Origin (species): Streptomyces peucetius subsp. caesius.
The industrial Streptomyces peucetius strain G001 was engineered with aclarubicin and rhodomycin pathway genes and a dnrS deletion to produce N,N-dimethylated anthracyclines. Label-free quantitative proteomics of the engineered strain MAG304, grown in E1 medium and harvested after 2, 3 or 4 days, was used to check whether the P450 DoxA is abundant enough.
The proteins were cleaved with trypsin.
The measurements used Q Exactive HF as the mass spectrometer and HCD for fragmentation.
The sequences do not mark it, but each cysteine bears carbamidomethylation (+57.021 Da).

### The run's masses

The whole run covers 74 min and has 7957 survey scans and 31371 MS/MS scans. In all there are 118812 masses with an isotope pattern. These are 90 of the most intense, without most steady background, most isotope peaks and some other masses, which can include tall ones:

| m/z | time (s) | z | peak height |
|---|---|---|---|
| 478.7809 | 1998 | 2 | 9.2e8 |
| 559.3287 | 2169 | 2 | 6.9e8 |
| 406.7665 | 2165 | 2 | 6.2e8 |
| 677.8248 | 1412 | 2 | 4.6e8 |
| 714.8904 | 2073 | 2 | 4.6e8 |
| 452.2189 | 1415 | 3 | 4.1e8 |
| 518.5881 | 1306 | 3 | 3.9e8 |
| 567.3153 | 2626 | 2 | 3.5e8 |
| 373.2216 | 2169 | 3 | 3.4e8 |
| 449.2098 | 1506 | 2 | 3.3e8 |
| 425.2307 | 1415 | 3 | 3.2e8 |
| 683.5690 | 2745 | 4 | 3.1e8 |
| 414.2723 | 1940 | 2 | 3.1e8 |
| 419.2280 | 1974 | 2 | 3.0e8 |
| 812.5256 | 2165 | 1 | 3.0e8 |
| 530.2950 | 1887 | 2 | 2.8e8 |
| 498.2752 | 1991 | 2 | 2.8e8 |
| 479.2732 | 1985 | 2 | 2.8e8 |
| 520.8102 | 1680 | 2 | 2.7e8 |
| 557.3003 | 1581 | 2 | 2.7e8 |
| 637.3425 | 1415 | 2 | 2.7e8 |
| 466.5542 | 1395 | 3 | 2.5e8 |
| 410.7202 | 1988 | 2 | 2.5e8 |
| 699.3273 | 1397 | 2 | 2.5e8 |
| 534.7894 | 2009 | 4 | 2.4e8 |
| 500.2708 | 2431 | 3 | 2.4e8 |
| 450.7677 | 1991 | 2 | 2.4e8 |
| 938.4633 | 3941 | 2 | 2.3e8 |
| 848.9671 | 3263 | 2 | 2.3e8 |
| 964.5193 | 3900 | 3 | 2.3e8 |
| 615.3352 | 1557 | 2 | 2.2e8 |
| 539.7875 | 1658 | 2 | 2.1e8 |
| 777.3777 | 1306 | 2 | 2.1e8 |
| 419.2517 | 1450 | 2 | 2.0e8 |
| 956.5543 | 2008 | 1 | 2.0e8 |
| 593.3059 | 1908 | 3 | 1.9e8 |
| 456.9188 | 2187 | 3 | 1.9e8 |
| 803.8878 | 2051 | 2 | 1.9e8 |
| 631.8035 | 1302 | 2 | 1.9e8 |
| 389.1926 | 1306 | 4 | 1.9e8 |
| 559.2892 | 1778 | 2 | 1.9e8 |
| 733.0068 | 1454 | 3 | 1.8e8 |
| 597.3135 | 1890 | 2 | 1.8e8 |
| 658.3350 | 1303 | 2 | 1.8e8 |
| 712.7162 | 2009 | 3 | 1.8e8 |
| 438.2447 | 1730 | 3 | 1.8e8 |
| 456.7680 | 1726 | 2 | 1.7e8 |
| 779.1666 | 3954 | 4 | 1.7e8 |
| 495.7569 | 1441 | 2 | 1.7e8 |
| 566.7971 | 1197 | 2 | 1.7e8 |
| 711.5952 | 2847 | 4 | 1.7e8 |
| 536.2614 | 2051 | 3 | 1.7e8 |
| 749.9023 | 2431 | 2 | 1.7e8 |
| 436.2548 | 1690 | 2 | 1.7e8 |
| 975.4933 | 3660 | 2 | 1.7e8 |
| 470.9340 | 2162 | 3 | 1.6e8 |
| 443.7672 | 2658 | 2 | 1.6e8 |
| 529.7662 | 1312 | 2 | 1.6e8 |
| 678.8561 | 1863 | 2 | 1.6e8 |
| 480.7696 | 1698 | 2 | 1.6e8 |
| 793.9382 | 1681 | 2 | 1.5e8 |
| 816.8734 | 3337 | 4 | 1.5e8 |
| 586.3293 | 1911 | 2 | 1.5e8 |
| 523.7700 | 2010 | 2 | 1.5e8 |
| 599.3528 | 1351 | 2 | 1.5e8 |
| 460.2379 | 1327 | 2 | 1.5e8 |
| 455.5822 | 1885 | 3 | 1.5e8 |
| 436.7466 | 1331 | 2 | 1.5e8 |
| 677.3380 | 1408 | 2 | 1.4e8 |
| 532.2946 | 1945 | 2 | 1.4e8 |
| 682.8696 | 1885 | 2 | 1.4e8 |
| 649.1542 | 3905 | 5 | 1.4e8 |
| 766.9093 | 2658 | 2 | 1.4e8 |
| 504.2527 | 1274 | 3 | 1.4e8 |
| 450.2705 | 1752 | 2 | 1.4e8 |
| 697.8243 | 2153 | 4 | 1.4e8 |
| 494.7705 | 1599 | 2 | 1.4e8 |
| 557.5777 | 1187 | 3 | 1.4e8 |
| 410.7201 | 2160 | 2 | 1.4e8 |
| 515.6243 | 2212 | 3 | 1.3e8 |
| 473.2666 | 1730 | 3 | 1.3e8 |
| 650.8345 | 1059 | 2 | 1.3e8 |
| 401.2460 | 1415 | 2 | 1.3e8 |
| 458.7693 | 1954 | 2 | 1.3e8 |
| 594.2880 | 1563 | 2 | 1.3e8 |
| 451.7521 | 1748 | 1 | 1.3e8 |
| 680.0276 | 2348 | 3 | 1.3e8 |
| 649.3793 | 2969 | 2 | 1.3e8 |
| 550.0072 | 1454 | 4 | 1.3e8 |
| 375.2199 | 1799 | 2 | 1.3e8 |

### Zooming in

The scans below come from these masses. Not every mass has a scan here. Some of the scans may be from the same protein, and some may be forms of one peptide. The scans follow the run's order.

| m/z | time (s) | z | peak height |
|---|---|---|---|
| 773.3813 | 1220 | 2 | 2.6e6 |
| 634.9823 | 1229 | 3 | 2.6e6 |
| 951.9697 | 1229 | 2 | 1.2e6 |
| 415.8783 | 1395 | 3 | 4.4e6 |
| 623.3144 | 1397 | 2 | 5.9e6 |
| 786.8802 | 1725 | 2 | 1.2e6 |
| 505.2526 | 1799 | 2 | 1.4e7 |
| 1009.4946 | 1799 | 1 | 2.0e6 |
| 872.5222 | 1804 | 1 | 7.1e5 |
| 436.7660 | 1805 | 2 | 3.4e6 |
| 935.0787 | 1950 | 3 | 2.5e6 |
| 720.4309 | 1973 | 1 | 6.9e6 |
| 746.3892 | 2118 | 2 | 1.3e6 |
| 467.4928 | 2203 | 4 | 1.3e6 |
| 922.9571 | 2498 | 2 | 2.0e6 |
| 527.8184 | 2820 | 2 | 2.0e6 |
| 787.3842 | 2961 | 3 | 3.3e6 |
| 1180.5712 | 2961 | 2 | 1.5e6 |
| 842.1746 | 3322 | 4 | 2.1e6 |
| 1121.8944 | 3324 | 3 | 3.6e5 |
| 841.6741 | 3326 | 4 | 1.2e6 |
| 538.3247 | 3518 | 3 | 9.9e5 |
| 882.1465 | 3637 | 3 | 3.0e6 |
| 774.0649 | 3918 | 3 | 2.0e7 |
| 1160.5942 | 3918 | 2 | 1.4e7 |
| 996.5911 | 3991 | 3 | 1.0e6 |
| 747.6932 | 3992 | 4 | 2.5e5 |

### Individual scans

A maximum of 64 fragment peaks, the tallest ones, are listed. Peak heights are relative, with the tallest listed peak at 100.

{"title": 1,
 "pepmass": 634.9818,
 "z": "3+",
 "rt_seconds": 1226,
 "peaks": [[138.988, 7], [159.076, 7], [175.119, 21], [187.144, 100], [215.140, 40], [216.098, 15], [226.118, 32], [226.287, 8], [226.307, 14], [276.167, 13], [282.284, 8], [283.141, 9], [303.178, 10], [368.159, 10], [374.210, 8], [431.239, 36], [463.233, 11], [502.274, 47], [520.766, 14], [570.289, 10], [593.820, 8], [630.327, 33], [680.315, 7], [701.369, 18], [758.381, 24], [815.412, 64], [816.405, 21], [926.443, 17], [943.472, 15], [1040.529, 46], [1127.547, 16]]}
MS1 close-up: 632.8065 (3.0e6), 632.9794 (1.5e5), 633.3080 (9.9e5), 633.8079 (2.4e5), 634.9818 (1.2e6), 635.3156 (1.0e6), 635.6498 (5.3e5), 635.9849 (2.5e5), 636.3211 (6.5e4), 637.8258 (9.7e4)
Peak identities: {"AS internal": 159.076, "y1": 175.119, "a2": 187.144, "b2": 215.140, "SQ internal": 216.098, "PQ internal": 226.118, "PQG internal": 283.141, "y3": 303.178, "y4": 374.210, "y5": 431.239, "y6": 502.274, "y12^2": 520.766, "y7": 630.327, "y8": 701.369, "y9": 758.381, "y10": 815.412, "y11-NH3": 926.443, "y11": 943.472, "y12": 1040.529, "y13": 1127.547}
Ranking:
#1 TLASSTSQSPQGGAQAGAGAR | high, 99%

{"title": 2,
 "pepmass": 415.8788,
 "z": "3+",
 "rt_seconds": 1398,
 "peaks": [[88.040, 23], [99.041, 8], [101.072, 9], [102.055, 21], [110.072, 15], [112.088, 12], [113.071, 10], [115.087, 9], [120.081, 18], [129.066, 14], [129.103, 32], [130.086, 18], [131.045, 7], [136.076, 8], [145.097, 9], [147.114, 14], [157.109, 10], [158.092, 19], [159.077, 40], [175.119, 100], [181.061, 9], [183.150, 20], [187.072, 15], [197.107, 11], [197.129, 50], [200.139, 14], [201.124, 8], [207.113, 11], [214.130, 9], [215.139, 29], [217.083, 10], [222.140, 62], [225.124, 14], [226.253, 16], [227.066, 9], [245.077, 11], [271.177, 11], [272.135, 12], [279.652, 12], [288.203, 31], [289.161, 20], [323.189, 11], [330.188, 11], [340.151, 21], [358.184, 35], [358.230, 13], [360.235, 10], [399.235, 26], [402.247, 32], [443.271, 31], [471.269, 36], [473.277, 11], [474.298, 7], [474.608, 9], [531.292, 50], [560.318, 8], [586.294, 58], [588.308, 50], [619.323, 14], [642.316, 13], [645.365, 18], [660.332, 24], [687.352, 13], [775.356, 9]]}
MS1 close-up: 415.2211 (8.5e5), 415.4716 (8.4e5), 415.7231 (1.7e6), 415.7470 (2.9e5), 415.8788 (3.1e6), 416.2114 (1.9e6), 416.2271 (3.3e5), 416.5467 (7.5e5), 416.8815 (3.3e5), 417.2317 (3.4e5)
Peak identities: {"Imm-D": 88.040, "Imm-Q": 101.072, "Imm-E": 102.055, "Imm-R-NH3": 112.088, "y1-H2O": 157.109, "y1-NH3": 158.092, "y1": 175.119, "b2": 214.130, "y2-NH3": 271.177, "y2": 288.203, "a4": 330.188, "b4": 358.184, "y3-NH3": 399.235, "a5": 443.271, "b5": 471.269, "y4": 531.292, "b6": 586.294, "y5-H2O": 642.316, "y5": 660.332, "y6": 775.356}
Ranking:
#1 GRSGLDEDQLR | high, 99%

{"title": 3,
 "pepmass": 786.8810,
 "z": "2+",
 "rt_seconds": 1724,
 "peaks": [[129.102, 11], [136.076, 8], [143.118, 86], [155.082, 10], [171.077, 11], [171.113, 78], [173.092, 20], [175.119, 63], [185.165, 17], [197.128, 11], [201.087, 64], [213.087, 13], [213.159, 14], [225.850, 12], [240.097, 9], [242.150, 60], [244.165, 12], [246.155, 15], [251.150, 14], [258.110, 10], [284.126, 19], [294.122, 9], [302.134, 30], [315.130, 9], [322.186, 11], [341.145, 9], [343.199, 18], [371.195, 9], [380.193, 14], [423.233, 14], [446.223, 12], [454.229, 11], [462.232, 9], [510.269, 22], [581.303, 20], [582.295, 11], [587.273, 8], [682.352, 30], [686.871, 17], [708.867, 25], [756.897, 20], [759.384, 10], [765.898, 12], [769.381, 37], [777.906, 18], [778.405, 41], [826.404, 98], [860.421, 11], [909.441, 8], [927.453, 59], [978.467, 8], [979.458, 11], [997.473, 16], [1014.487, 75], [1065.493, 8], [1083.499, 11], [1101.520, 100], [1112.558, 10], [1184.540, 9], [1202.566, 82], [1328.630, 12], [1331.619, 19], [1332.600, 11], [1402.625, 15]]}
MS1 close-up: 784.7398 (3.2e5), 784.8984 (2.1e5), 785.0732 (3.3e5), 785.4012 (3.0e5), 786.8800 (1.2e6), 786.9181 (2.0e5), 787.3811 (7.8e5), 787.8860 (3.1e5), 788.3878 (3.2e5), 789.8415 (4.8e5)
Peak identities: {"a2": 143.118, "TA-H2O internal": 155.082, "b2": 171.113, "TA internal": 173.092, "y1": 175.119, "AE internal": 201.087, "b3": 242.150, "AET-H2O internal": 284.126, "AET internal": 302.134, "y2": 322.186, "a4": 343.199, "b4": 371.195, "y3": 423.233, "b5-H2O": 454.229, "y4": 510.269, "y5": 581.303, "y6": 682.352, "y7": 769.381, "y8": 826.404, "y9-H2O": 909.441, "y9": 927.453, "y10-NH3": 997.473, "y10": 1014.487, "y11-H2O": 1083.499, "y11": 1101.520, "y12-H2O": 1184.540, "y12": 1202.566, "y13": 1331.619, "y14": 1402.625}
Ranking:
#1 GIAETSSTGSTASTFR | high, 99%

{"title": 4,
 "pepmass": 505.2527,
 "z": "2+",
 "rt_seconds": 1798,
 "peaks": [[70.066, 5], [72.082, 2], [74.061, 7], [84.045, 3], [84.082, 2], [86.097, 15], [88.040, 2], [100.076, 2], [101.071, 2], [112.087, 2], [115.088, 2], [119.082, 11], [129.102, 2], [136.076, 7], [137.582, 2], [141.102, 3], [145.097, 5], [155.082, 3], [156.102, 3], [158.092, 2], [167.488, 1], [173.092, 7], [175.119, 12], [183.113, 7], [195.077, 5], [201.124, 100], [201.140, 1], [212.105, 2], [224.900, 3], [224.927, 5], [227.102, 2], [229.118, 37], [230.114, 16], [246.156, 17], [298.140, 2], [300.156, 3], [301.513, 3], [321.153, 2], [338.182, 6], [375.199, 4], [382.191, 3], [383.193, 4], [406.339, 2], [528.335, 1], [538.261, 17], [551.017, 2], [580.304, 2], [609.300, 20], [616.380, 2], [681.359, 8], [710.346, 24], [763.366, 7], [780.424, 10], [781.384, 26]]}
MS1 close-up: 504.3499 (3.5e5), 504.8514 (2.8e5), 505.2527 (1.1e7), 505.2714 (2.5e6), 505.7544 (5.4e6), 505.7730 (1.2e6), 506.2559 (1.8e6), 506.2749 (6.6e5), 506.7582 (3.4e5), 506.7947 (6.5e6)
Peak identities: {"Imm-T": 74.061, "Imm-E-H2O": 84.045, "Imm-L/I": 86.097, "a1": 88.040, "Imm-R-NH3": 112.087, "Imm-Y": 136.076, "AT-CO internal": 145.097, "AT-H2O internal": 155.082, "y1-NH3": 158.092, "AT internal": 173.092, "y1": 175.119, "a2": 201.124, "b2": 229.118, "y2": 246.156, "b3": 300.156, "y3": 375.199, "y7-H2O^2": 382.191, "b4-H2O": 383.193, "y4": 538.261, "y5": 609.300, "y6": 710.346, "y7": 781.384}
Ranking:
#1 DLATAYEAR | high, 99%

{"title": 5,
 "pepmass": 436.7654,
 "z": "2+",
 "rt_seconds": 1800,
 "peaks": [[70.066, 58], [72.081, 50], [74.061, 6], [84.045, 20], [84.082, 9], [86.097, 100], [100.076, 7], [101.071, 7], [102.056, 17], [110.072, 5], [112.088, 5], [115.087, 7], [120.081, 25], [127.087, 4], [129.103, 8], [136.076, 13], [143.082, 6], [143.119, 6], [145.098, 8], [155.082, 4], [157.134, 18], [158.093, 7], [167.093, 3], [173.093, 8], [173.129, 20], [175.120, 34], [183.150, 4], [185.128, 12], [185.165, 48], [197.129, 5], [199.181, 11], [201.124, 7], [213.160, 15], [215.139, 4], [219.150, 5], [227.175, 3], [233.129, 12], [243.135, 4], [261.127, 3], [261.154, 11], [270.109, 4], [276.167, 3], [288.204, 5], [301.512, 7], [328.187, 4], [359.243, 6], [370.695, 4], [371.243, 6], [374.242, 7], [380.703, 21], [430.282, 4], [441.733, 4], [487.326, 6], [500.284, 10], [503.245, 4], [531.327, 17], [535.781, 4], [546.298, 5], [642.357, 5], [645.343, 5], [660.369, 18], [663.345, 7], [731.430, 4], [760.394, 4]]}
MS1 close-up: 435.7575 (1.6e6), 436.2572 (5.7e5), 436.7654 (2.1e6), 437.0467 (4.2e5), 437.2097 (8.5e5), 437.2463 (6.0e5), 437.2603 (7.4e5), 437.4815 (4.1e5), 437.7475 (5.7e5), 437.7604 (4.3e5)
Peak identities: {"Imm-V": 72.081, "Imm-T": 74.061, "Imm-E-H2O": 84.045, "Imm-L/I": 86.097, "Imm-E": 102.056, "Imm-R-NH3": 112.088, "AA-CO internal": 115.087, "AA internal": 143.082, "TA-CO internal": 145.098, "TA-H2O internal": 155.082, "AL-CO internal": 157.134, "y1-NH3": 158.093, "TA internal": 173.093, "y1": 175.120, "AL internal": 185.128, "a2": 185.165, "b2": 213.160, "LE-CO internal": 215.139, "LE internal": 243.135, "y2": 288.204, "y3": 359.243, "y4": 430.282, "y5": 531.327, "y6-H2O": 642.357, "y6": 660.369}
Ranking:
#1 VLETAALR | high, 99%

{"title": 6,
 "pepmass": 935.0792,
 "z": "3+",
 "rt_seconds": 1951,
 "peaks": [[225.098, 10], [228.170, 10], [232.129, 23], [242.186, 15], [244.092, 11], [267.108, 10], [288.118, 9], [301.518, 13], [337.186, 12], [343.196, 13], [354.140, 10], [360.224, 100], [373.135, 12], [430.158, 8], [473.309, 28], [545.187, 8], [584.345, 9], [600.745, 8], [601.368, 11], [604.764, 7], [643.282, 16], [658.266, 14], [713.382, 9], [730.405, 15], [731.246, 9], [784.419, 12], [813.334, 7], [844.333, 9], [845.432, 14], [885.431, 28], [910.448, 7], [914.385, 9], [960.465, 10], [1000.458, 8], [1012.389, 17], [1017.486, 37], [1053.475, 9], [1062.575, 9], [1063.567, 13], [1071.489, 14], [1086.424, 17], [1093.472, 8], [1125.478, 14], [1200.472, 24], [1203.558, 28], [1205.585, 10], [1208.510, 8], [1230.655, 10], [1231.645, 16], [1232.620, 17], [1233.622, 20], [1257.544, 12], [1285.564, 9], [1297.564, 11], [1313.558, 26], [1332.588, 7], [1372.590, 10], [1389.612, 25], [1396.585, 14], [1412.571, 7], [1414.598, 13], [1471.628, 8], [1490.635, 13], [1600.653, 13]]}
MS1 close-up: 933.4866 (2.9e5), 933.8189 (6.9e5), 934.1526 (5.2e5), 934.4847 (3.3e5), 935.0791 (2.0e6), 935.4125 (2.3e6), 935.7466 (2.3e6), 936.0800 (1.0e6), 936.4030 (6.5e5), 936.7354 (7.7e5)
Peak identities: {"KV internal": 228.170, "y2": 232.129, "IK internal": 242.186, "GEG internal": 244.092, "EH internal": 267.108, "TGE internal": 288.118, "y3-NH3": 343.196, "y3": 360.224, "DEQ internal": 373.135, "b5-H2O": 430.158, "y4": 473.309, "y5-NH3": 584.345, "b12^2": 600.745, "y5": 601.368, "b7-H2O": 658.266, "y6-NH3": 713.382, "y6": 730.405, "b8": 813.334, "y7": 845.432, "b9": 914.385, "y8": 960.465, "y9-NH3": 1000.458, "y9": 1017.486, "b11": 1086.424, "b12": 1200.472, "y11": 1203.558, "a13": 1285.564, "b13": 1313.558, "y12": 1332.588, "y13-NH3": 1372.590, "y13": 1389.612, "b14-H2O": 1396.585, "b14": 1414.598, "b15": 1471.628, "y14": 1490.635, "b16": 1600.653}
Ranking:
#1 STDGSVEHTGDNLTGEGEGDDEQIKVN | high, 99%

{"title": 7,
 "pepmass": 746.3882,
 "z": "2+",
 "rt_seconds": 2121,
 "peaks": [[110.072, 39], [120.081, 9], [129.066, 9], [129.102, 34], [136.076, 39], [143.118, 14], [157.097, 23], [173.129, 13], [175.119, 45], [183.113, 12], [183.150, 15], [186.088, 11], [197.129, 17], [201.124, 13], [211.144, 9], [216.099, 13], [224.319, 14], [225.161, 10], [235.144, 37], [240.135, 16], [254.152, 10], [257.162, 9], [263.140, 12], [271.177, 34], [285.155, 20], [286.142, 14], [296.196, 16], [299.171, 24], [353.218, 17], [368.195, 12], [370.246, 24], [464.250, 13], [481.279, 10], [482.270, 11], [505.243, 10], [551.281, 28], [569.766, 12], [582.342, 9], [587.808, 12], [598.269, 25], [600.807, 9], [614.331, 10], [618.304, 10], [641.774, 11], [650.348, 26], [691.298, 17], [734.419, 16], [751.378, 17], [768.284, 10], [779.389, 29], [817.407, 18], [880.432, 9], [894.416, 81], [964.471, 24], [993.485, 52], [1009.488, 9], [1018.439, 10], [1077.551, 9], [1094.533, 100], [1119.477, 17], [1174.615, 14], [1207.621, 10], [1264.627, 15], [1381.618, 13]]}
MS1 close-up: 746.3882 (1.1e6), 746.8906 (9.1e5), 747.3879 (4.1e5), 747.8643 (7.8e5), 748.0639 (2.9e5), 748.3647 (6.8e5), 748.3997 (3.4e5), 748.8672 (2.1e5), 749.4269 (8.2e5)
Peak identities: {"a2": 129.102, "b2": 157.097, "y1": 175.119, "GAG internal": 186.088, "a4": 257.162, "b4": 285.155, "GAGL internal": 299.171, "y4": 464.250, "b6-H2O": 481.279, "y5": 551.281, "y6": 650.348, "y7": 779.389, "y8": 894.416, "y9": 993.485, "y10": 1094.533, "y11": 1207.621, "y12": 1264.627}
Ranking:
#1 VGAGLTVDEVSTSTR | high, 99%

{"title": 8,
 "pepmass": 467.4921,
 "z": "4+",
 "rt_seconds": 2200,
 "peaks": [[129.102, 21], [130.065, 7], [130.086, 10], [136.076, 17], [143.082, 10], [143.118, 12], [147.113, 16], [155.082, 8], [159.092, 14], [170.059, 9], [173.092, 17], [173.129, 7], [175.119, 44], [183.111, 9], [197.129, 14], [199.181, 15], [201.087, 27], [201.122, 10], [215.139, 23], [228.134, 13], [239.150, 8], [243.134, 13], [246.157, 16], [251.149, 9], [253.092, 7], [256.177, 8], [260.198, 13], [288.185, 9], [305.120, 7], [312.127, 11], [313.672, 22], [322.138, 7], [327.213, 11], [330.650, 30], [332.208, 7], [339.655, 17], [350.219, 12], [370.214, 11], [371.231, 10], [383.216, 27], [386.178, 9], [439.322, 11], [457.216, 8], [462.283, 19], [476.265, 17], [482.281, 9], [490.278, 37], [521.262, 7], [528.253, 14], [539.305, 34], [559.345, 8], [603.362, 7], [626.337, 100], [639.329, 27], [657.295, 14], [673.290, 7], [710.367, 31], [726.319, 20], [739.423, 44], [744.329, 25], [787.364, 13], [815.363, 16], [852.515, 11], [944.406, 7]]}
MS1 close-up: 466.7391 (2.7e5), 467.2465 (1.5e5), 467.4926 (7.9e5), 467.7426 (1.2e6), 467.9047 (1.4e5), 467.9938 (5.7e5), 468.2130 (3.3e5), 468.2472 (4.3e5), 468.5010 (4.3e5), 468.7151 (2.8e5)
Peak identities: {"b2": 143.082, "y1": 175.119, "y2": 246.157, "y6^2": 313.672, "y7^2": 370.214, "LLSG internal": 371.231, "y3": 383.216, "GRGD internal": 386.178, "y4": 482.281, "b6": 528.253, "y5": 539.305, "y6": 626.337, "b7": 657.295, "b8-H2O": 726.319, "y7": 739.423, "b8": 744.329, "b9": 815.363}
Ranking:
#1 AAGRGDESAAELLSGVHAR | high, 98%

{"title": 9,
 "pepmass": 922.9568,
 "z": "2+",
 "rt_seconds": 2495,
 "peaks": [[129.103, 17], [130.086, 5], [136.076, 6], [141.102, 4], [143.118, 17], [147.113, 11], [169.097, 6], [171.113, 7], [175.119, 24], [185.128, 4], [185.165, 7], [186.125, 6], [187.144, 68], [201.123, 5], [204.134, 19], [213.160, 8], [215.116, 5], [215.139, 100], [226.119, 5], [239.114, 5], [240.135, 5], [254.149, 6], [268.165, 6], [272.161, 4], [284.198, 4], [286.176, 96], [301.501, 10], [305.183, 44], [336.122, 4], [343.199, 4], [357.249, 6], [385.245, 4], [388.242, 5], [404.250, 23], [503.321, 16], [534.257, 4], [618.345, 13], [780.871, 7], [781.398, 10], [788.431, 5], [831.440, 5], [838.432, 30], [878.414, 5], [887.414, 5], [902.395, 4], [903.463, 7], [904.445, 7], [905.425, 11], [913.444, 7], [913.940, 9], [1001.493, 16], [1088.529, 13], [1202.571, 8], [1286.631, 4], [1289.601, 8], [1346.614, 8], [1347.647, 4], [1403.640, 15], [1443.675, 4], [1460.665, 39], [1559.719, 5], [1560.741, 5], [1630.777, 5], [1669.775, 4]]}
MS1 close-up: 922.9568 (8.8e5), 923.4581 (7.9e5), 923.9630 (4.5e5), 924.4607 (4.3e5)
Peak identities: {"y1-H2O": 129.103, "y1-NH3": 130.086, "Imm-Y": 136.076, "AV-CO internal": 143.118, "y1": 147.113, "AV internal": 171.113, "LA internal": 185.128, "y2-H2O": 186.125, "a2": 187.144, "VT internal": 201.123, "y2": 204.134, "b2": 215.139, "b3-H2O": 268.165, "LAV internal": 284.198, "b3": 286.176, "y3": 305.183, "a4": 357.249, "b4": 385.245, "y4": 404.250, "y5": 503.321, "y6": 618.345, "y8": 838.432, "p-H2O^2": 913.940, "y9": 1001.493, "y10": 1088.529, "y11": 1202.571, "y12": 1289.601, "y13": 1346.614, "y14": 1403.640, "y15": 1460.665, "y16": 1559.719, "y17": 1630.777}
Ranking:
#1 TLAVGGGSNSYGYDVVTGK | high, 99%

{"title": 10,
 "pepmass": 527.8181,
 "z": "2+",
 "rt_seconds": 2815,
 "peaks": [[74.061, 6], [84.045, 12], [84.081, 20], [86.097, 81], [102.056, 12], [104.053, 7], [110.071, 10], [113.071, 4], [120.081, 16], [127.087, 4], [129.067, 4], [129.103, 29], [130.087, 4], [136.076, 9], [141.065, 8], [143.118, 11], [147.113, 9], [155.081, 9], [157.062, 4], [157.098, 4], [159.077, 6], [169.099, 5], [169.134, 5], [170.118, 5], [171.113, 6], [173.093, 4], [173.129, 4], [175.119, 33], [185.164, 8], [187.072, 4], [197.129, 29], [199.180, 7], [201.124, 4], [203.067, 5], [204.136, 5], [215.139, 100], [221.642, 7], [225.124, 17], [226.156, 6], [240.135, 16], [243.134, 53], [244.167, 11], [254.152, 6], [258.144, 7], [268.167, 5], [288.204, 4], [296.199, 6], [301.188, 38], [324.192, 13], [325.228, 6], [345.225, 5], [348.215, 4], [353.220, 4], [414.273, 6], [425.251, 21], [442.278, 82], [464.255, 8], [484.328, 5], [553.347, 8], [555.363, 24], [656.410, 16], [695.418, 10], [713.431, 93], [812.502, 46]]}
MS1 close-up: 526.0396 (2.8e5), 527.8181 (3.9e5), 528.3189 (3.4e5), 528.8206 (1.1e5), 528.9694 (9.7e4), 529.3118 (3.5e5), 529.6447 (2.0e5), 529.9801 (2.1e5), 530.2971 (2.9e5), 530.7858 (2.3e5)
Peak identities: {"Imm-T": 74.061, "Imm-E-H2O": 84.045, "Imm-L/I": 86.097, "a1": 102.056, "PG-CO internal": 127.087, "VG-CO internal": 129.103, "GT-H2O internal": 141.065, "GL-CO internal": 143.118, "PG internal": 155.081, "VG internal": 157.098, "GT internal": 159.077, "GL internal": 171.113, "y1": 175.119, "a2": 215.139, "b2-H2O": 225.124, "VGT-H2O internal": 240.135, "b2": 243.134, "VGT internal": 258.144, "LPG internal": 268.167, "y2": 288.204, "b3-H2O": 324.192, "y3": 345.225, "y7-H2O^2": 348.215, "y4-NH3": 425.251, "y4": 442.278, "y5": 555.363, "y6": 656.410, "y7-H2O": 695.418, "y7": 713.431, "y8": 812.502}
Ranking:
#1 ELVGTLPGLR | high, 99%

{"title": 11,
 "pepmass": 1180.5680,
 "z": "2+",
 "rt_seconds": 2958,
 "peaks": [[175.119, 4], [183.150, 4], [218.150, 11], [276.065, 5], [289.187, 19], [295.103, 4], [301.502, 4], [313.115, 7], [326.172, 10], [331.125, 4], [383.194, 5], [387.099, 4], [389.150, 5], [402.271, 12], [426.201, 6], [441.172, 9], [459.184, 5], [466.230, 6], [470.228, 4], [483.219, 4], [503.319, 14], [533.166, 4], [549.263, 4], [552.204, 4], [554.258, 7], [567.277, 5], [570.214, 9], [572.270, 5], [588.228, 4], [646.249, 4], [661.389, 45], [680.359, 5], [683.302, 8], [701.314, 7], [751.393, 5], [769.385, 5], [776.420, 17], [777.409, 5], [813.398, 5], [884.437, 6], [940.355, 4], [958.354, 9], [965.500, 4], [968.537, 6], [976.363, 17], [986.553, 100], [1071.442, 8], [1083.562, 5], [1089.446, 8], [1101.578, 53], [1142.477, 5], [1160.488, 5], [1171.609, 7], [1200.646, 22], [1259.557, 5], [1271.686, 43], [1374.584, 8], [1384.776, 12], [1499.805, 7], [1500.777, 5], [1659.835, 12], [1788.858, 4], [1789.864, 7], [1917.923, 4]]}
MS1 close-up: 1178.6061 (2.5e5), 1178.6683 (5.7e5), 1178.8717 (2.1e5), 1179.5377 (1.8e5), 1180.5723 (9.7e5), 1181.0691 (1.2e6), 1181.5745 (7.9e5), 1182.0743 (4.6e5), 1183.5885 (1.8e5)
Peak identities: {"y2": 218.150, "CD internal": 276.065, "y3": 289.187, "DPI internal": 326.172, "GDGT internal": 331.125, "AVDP internal": 383.194, "CDI internal": 389.150, "y4": 402.271, "b5-H2O": 426.201, "b6-H2O": 483.219, "y5": 503.319, "b7-H2O": 554.258, "b7": 572.270, "y7": 661.389, "b8-H2O": 683.302, "b8": 701.314, "y8": 776.420, "b10-H2O": 958.354, "y10-H2O": 968.537, "b10": 976.363, "y10": 986.553, "b11-H2O": 1071.442, "y11-H2O": 1083.562, "b11": 1089.446, "y11": 1101.578, "b12-H2O": 1142.477, "b12": 1160.488, "y12": 1200.646, "b13": 1259.557, "y13": 1271.686, "b14": 1374.584, "y14": 1384.776, "y15": 1499.805, "y16": 1659.835, "y17": 1788.858, "y17 M+1": 1789.864}
Ranking:
#1 IGDGTGAECDIAVDPIDGTTLAAK | high, 99%

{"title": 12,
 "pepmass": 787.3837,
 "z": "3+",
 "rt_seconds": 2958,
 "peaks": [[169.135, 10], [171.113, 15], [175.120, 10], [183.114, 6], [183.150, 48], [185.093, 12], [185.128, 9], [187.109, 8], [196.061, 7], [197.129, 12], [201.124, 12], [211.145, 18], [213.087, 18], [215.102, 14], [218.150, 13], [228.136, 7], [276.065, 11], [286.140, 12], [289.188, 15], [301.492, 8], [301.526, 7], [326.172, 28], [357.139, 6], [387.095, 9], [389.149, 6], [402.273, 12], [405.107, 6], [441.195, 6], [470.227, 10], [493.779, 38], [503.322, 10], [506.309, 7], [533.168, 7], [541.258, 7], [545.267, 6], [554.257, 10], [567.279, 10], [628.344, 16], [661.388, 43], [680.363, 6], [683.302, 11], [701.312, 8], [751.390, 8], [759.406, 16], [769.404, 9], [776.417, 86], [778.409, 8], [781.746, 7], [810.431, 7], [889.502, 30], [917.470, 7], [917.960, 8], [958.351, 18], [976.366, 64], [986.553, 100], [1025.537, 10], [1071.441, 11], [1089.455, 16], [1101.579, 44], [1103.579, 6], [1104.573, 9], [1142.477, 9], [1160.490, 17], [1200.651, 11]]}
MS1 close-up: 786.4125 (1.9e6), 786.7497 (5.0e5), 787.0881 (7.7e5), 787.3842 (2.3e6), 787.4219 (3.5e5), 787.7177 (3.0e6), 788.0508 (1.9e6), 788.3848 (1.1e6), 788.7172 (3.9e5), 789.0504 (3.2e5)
Same neutral mass as scan 11, in a different charge state and at about the same time. The peaks in common include scan 11's y3, y4, y5, y7, y8, y10, y11 and y12.
Peak identities: {"b2": 171.113, "PI-CO internal": 183.150, "DP-CO internal": 185.093, "IA internal": 185.128, "VD-CO internal": 187.109, "y2-NH3": 201.124, "PI internal": 211.145, "DP internal": 213.087, "VD internal": 215.102, "y2": 218.150, "CD internal": 276.065, "b3": 286.140, "y3": 289.188, "DPI internal": 326.172, "ECD-H2O internal": 387.095, "CDI internal": 389.149, "y4": 402.273, "ECD internal": 405.107, "y10^2": 493.779, "y5": 503.322, "b7-H2O": 554.257, "y7": 661.388, "b8-H2O": 683.302, "b8": 701.312, "y8": 776.417, "y9": 889.502, "b10-H2O": 958.351, "b10": 976.366, "y10": 986.553, "b11-H2O": 1071.441, "b11": 1089.455, "y11": 1101.579, "b12-H2O": 1142.477, "b12": 1160.490, "y12": 1200.651}
Ranking:
#1 IGDGTGAECDIAVDPIDGTTLAAK | high, 99%

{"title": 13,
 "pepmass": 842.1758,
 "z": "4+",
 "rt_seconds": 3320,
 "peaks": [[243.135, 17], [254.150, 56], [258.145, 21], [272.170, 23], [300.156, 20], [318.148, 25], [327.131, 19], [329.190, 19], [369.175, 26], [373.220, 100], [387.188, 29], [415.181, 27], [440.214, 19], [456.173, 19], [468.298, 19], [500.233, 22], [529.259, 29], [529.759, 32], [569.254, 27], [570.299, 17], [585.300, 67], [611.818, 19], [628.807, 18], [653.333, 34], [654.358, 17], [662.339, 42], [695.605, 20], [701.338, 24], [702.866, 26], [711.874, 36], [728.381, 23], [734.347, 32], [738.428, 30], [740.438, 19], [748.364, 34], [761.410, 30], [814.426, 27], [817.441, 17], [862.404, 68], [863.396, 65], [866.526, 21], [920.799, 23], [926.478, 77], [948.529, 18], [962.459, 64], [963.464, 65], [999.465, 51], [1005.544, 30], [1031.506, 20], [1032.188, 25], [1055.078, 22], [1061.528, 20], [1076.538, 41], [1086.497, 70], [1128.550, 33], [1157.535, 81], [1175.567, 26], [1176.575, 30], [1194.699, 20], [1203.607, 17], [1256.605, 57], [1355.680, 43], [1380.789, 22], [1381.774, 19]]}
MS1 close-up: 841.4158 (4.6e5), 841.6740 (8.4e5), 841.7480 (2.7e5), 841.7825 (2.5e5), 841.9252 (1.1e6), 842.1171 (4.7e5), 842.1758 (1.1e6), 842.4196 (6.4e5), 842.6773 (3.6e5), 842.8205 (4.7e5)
Peak identities: {"b3-H2O": 254.150, "VAS internal": 258.145, "y2": 272.170, "LDA internal": 300.156, "b4-H2O": 369.175, "y3": 373.220, "b4": 387.188, "b5-H2O": 440.214, "y8^2": 500.233, "b6-H2O": 569.254, "y5": 585.300, "y11^2": 628.807, "y6": 748.364, "y7": 862.404, "y25^3": 926.478, "y8": 999.465, "b29^3": 1031.506, "y9": 1086.497, "y10": 1157.535, "y21-NH3^2": 1176.575, "y11": 1256.605, "y12": 1355.680}
Ranking:
#1 GTLDAEPPLTWRDDAAVTVVVASHNYPDTPR isolated at M+2 | fairly high, 90%

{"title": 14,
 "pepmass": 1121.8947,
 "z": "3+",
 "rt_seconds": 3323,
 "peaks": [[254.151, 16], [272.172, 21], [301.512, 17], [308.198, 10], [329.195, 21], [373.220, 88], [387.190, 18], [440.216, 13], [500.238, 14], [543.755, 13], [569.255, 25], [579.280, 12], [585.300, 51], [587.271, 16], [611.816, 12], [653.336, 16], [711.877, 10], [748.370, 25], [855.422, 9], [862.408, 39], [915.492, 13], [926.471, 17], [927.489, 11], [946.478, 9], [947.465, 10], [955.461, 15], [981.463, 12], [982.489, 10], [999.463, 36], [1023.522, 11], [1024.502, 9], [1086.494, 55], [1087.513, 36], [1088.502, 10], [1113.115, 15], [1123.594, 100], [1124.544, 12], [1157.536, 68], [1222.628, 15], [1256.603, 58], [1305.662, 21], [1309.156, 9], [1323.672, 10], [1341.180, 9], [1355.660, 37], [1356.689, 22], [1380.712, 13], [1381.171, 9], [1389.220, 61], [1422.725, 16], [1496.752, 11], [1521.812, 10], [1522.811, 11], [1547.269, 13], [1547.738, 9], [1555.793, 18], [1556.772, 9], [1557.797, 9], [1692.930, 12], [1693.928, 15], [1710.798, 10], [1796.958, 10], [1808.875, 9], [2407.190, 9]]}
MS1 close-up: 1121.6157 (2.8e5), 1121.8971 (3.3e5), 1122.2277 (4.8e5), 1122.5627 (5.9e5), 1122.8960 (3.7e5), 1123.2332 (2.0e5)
Peak identities: {"b3-H2O": 254.151, "y2": 272.172, "PPL internal": 308.198, "y3": 373.220, "b4": 387.190, "b5-H2O": 440.216, "y8^2": 500.238, "y9^2": 543.755, "b6-H2O": 569.255, "y10^2": 579.280, "y5": 585.300, "b6": 587.271, "y6": 748.370, "b16^2": 855.422, "y7": 862.408, "b18-H2O^2": 946.478, "y18-H2O^2": 947.465, "b18^2": 955.461, "y8-H2O": 981.463, "y8": 999.463, "y9": 1086.494, "y10": 1157.536, "y11": 1256.603, "y12": 1355.660, "y25-NH3^2": 1380.712, "b26-H2O^2": 1381.171, "y25^2": 1389.220, "y14": 1555.793, "y17": 1796.958, "b17": 1808.875}
Ranking:
#1 GTLDAEPPLTWRDDAAVTVVVASHNYPDTPR | high, 99%

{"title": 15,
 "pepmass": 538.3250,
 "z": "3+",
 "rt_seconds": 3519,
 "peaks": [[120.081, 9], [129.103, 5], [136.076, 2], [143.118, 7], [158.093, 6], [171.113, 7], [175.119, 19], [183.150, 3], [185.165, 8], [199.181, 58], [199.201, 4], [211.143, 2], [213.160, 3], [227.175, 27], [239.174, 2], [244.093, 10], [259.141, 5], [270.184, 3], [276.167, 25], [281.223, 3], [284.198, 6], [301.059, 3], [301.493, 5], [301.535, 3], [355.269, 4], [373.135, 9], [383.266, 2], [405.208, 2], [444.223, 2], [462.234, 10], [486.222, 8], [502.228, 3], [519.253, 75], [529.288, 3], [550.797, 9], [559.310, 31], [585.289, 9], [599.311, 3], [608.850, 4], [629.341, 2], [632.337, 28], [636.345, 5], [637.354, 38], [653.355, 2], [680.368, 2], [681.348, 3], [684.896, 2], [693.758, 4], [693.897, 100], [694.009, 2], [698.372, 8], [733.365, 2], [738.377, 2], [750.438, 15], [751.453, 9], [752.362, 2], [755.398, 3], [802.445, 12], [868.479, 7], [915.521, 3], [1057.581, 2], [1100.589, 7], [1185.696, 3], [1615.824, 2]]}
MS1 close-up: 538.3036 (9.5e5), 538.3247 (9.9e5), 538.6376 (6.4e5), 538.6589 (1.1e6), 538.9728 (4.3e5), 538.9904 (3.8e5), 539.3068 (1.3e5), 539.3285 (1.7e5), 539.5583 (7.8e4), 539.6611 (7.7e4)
Peak identities: {"Imm-F": 120.081, "LG-CO internal": 143.118, "y1-NH3": 158.093, "LG internal": 171.113, "y1": 175.119, "PL-CO internal": 183.150, "a2": 199.181, "PL internal": 211.143, "b2": 227.175, "LLG internal": 284.198, "LLGV internal": 383.266, "y10-NH3^2": 550.797, "y10^2": 559.310, "y6": 636.345, "y12^2": 637.354, "y13-H2O^2": 684.896, "y13^2": 693.897, "y7-H2O": 733.365, "y14^2": 750.438, "y10-NH3": 1100.589}
Ranking:
#1 LLLGVPLRDVTGGFR | high, 98%

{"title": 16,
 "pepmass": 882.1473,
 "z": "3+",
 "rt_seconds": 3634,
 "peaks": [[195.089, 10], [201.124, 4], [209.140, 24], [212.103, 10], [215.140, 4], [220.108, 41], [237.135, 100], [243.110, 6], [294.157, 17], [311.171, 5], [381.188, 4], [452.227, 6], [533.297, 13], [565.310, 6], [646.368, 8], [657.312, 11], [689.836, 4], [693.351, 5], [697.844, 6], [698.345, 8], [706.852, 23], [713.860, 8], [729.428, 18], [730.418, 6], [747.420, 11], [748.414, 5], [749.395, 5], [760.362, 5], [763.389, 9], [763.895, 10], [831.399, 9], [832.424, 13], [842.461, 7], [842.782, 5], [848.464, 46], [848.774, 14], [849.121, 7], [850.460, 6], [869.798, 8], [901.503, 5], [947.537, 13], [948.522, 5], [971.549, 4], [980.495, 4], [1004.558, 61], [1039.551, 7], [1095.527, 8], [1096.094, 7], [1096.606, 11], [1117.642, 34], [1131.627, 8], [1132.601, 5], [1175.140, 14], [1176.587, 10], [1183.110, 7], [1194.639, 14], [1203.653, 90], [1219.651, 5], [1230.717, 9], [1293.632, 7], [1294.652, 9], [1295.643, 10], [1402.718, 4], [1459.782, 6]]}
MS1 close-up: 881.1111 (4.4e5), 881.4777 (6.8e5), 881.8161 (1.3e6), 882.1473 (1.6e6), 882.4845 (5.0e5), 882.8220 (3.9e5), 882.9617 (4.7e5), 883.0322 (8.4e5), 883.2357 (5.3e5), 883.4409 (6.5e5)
Peak identities: none made
Ranking: none found

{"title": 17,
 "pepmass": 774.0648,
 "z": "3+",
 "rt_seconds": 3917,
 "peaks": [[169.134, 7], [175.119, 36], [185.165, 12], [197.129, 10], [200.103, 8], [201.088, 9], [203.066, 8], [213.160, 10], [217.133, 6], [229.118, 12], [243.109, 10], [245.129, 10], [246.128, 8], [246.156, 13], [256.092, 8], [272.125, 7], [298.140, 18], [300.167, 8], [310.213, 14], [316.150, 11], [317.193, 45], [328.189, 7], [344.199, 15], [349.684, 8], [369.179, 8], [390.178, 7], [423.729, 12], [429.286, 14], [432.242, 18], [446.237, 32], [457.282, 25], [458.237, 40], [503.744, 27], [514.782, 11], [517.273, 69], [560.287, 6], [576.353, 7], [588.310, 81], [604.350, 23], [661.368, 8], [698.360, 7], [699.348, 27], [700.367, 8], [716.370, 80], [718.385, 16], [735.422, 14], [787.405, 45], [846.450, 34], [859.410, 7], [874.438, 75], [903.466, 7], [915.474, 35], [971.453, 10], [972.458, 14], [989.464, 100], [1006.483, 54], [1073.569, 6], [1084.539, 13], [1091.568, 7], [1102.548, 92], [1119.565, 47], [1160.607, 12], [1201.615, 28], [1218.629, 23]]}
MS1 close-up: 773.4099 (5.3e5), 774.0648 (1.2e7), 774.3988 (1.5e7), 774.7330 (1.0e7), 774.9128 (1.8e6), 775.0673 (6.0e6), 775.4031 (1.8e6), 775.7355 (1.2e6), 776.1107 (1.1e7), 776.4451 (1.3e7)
Peak identities: {"PV-CO internal": 169.134, "y1": 175.119, "VL-CO internal": 185.165, "PV internal": 197.129, "AQ internal": 200.103, "AE internal": 201.088, "DS internal": 203.066, "VL internal": 213.160, "a2": 217.133, "LD internal": 229.118, "GGQ internal": 243.109, "b2": 245.129, "y2": 246.156, "AAE internal": 272.125, "LDS-H2O internal": 298.140, "y3-NH3": 300.167, "PVL internal": 310.213, "LDS internal": 316.150, "y3": 317.193, "VLD internal": 328.189, "b3": 344.199, "y7-H2O^2": 349.684, "FGGQ internal": 390.178, "a4": 429.286, "y4": 446.237, "b4": 457.282, "y5": 517.273, "a5": 576.353, "y6": 588.310, "b5": 604.350, "b6": 661.368, "y7-H2O": 698.360, "y7-NH3": 699.348, "y7": 716.370, "y8": 787.405, "b8": 846.450, "y9": 874.438, "y10-H2O": 971.453, "y10": 989.464, "b9": 1006.483, "y11-H2O": 1084.539, "a10": 1091.568, "y11": 1102.548, "b10": 1119.565, "y12": 1201.615, "b11": 1218.629}
Ranking:
#1 FPVLFGGQCLVLDSAQAAEAAR | fairly high, 95%

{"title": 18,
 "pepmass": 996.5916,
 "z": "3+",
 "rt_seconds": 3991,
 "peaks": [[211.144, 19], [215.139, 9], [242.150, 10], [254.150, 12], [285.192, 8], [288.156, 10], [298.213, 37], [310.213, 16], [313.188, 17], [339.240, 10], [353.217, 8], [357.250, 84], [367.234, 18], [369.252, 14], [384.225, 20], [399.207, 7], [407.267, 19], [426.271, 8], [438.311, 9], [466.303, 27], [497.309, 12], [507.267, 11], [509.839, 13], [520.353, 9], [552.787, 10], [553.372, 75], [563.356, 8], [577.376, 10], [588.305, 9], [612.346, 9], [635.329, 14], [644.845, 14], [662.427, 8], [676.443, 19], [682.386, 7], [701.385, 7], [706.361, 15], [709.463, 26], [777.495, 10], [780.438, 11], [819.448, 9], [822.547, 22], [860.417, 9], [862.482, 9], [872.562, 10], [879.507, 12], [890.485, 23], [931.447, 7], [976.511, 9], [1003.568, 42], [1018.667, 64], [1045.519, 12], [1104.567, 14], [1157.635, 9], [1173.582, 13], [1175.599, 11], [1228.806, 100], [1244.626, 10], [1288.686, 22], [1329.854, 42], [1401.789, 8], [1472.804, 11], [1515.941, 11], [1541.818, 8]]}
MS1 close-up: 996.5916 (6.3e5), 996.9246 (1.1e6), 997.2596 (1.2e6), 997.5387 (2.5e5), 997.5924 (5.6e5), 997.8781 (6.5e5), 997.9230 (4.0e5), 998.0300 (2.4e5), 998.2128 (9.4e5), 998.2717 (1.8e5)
Peak identities: {"LP internal": 211.144, "IAG internal": 242.150, "GVP internal": 254.150, "SVT internal": 288.156, "b3": 298.213, "LPV internal": 310.213, "IAGA internal": 313.188, "y3-H2O": 339.240, "GVPV internal": 353.217, "y3": 357.250, "PVIG internal": 367.234, "b4": 369.252, "LPGM internal": 399.207, "PLPV internal": 407.267, "b5": 426.271, "y4-H2O": 438.311, "PVIGV internal": 466.303, "b6": 497.309, "y10^2": 509.839, "PLPVI internal": 520.353, "y5": 553.372, "PVIGVP internal": 563.356, "b15^2": 644.845, "b9": 682.386, "b16^2": 701.385, "y7": 709.463, "y8": 822.547, "b11": 890.485, "b12": 1003.568, "y10": 1018.667, "b14": 1157.635, "y12": 1228.806, "b15": 1288.686, "y13": 1329.854, "b17": 1472.804, "y15": 1515.941, "b18-H2O": 1541.818}
Ranking:
#1 AIIAGAGGAAHLPGMLASVTPLPVIGVPVPLK | high, 99%

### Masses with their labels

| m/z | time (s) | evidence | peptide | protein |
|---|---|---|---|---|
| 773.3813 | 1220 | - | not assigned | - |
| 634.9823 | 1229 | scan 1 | TLASSTSQSPQGGAQAGAGAR | - |
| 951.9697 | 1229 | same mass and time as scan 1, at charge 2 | TLASSTSQSPQGGAQAGAGAR | - |
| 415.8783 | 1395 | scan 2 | GRSGLDEDQLR | - |
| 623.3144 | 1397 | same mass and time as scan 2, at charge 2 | GRSGLDEDQLR | - |
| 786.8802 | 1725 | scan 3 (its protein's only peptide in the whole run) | GIAETSSTGSTASTFR | Protein-tyrosine-phosphatase (A0ABY6IBL5) (rests on one peptide) |
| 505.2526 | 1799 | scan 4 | DLATAYEAR | - |
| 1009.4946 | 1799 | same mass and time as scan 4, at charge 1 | DLATAYEAR | - |
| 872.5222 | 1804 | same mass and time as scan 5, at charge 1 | VLETAALR | - |
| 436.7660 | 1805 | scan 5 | VLETAALR | - |
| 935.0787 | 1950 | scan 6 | STDGSVEHTGDNLTGEGEGDDEQIKVN | - |
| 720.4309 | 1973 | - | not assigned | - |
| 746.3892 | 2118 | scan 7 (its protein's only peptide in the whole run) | VGAGLTVDEVSTSTR | Helix-turn-helix domain-containing protein (A0ABY6IFU3) (rests on one peptide) |
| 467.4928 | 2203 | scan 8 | AAGRGDESAAELLSGVHAR | - |
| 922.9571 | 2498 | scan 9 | TLAVGGGSNSYGYDVVTGK | - |
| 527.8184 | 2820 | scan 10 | ELVGTLPGLR | - |
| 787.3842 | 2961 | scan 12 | IGDGTGAECDIAVDPIDGTTLAAK | - |
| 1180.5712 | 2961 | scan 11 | IGDGTGAECDIAVDPIDGTTLAAK | - |
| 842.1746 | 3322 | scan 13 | GTLDAEPPLTWRDDAAVTVVVASHNYPDTPR isolated at M+2 | - |
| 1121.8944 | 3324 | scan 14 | GTLDAEPPLTWRDDAAVTVVVASHNYPDTPR | - |
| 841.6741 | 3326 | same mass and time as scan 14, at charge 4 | GTLDAEPPLTWRDDAAVTVVVASHNYPDTPR | - |
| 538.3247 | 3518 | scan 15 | LLLGVPLRDVTGGFR | - |
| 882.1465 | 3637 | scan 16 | not assigned | - |
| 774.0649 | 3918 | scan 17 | FPVLFGGQCLVLDSAQAAEAAR | - |
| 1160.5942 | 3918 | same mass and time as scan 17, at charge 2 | FPVLFGGQCLVLDSAQAAEAAR | - |
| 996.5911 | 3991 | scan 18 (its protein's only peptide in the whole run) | AIIAGAGGAAHLPGMLASVTPLPVIGVPVPLK | purE (rests on one peptide) |
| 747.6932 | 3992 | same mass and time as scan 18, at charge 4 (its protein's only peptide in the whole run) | AIIAGAGGAAHLPGMLASVTPLPVIGVPVPLK | purE (rests on one peptide) |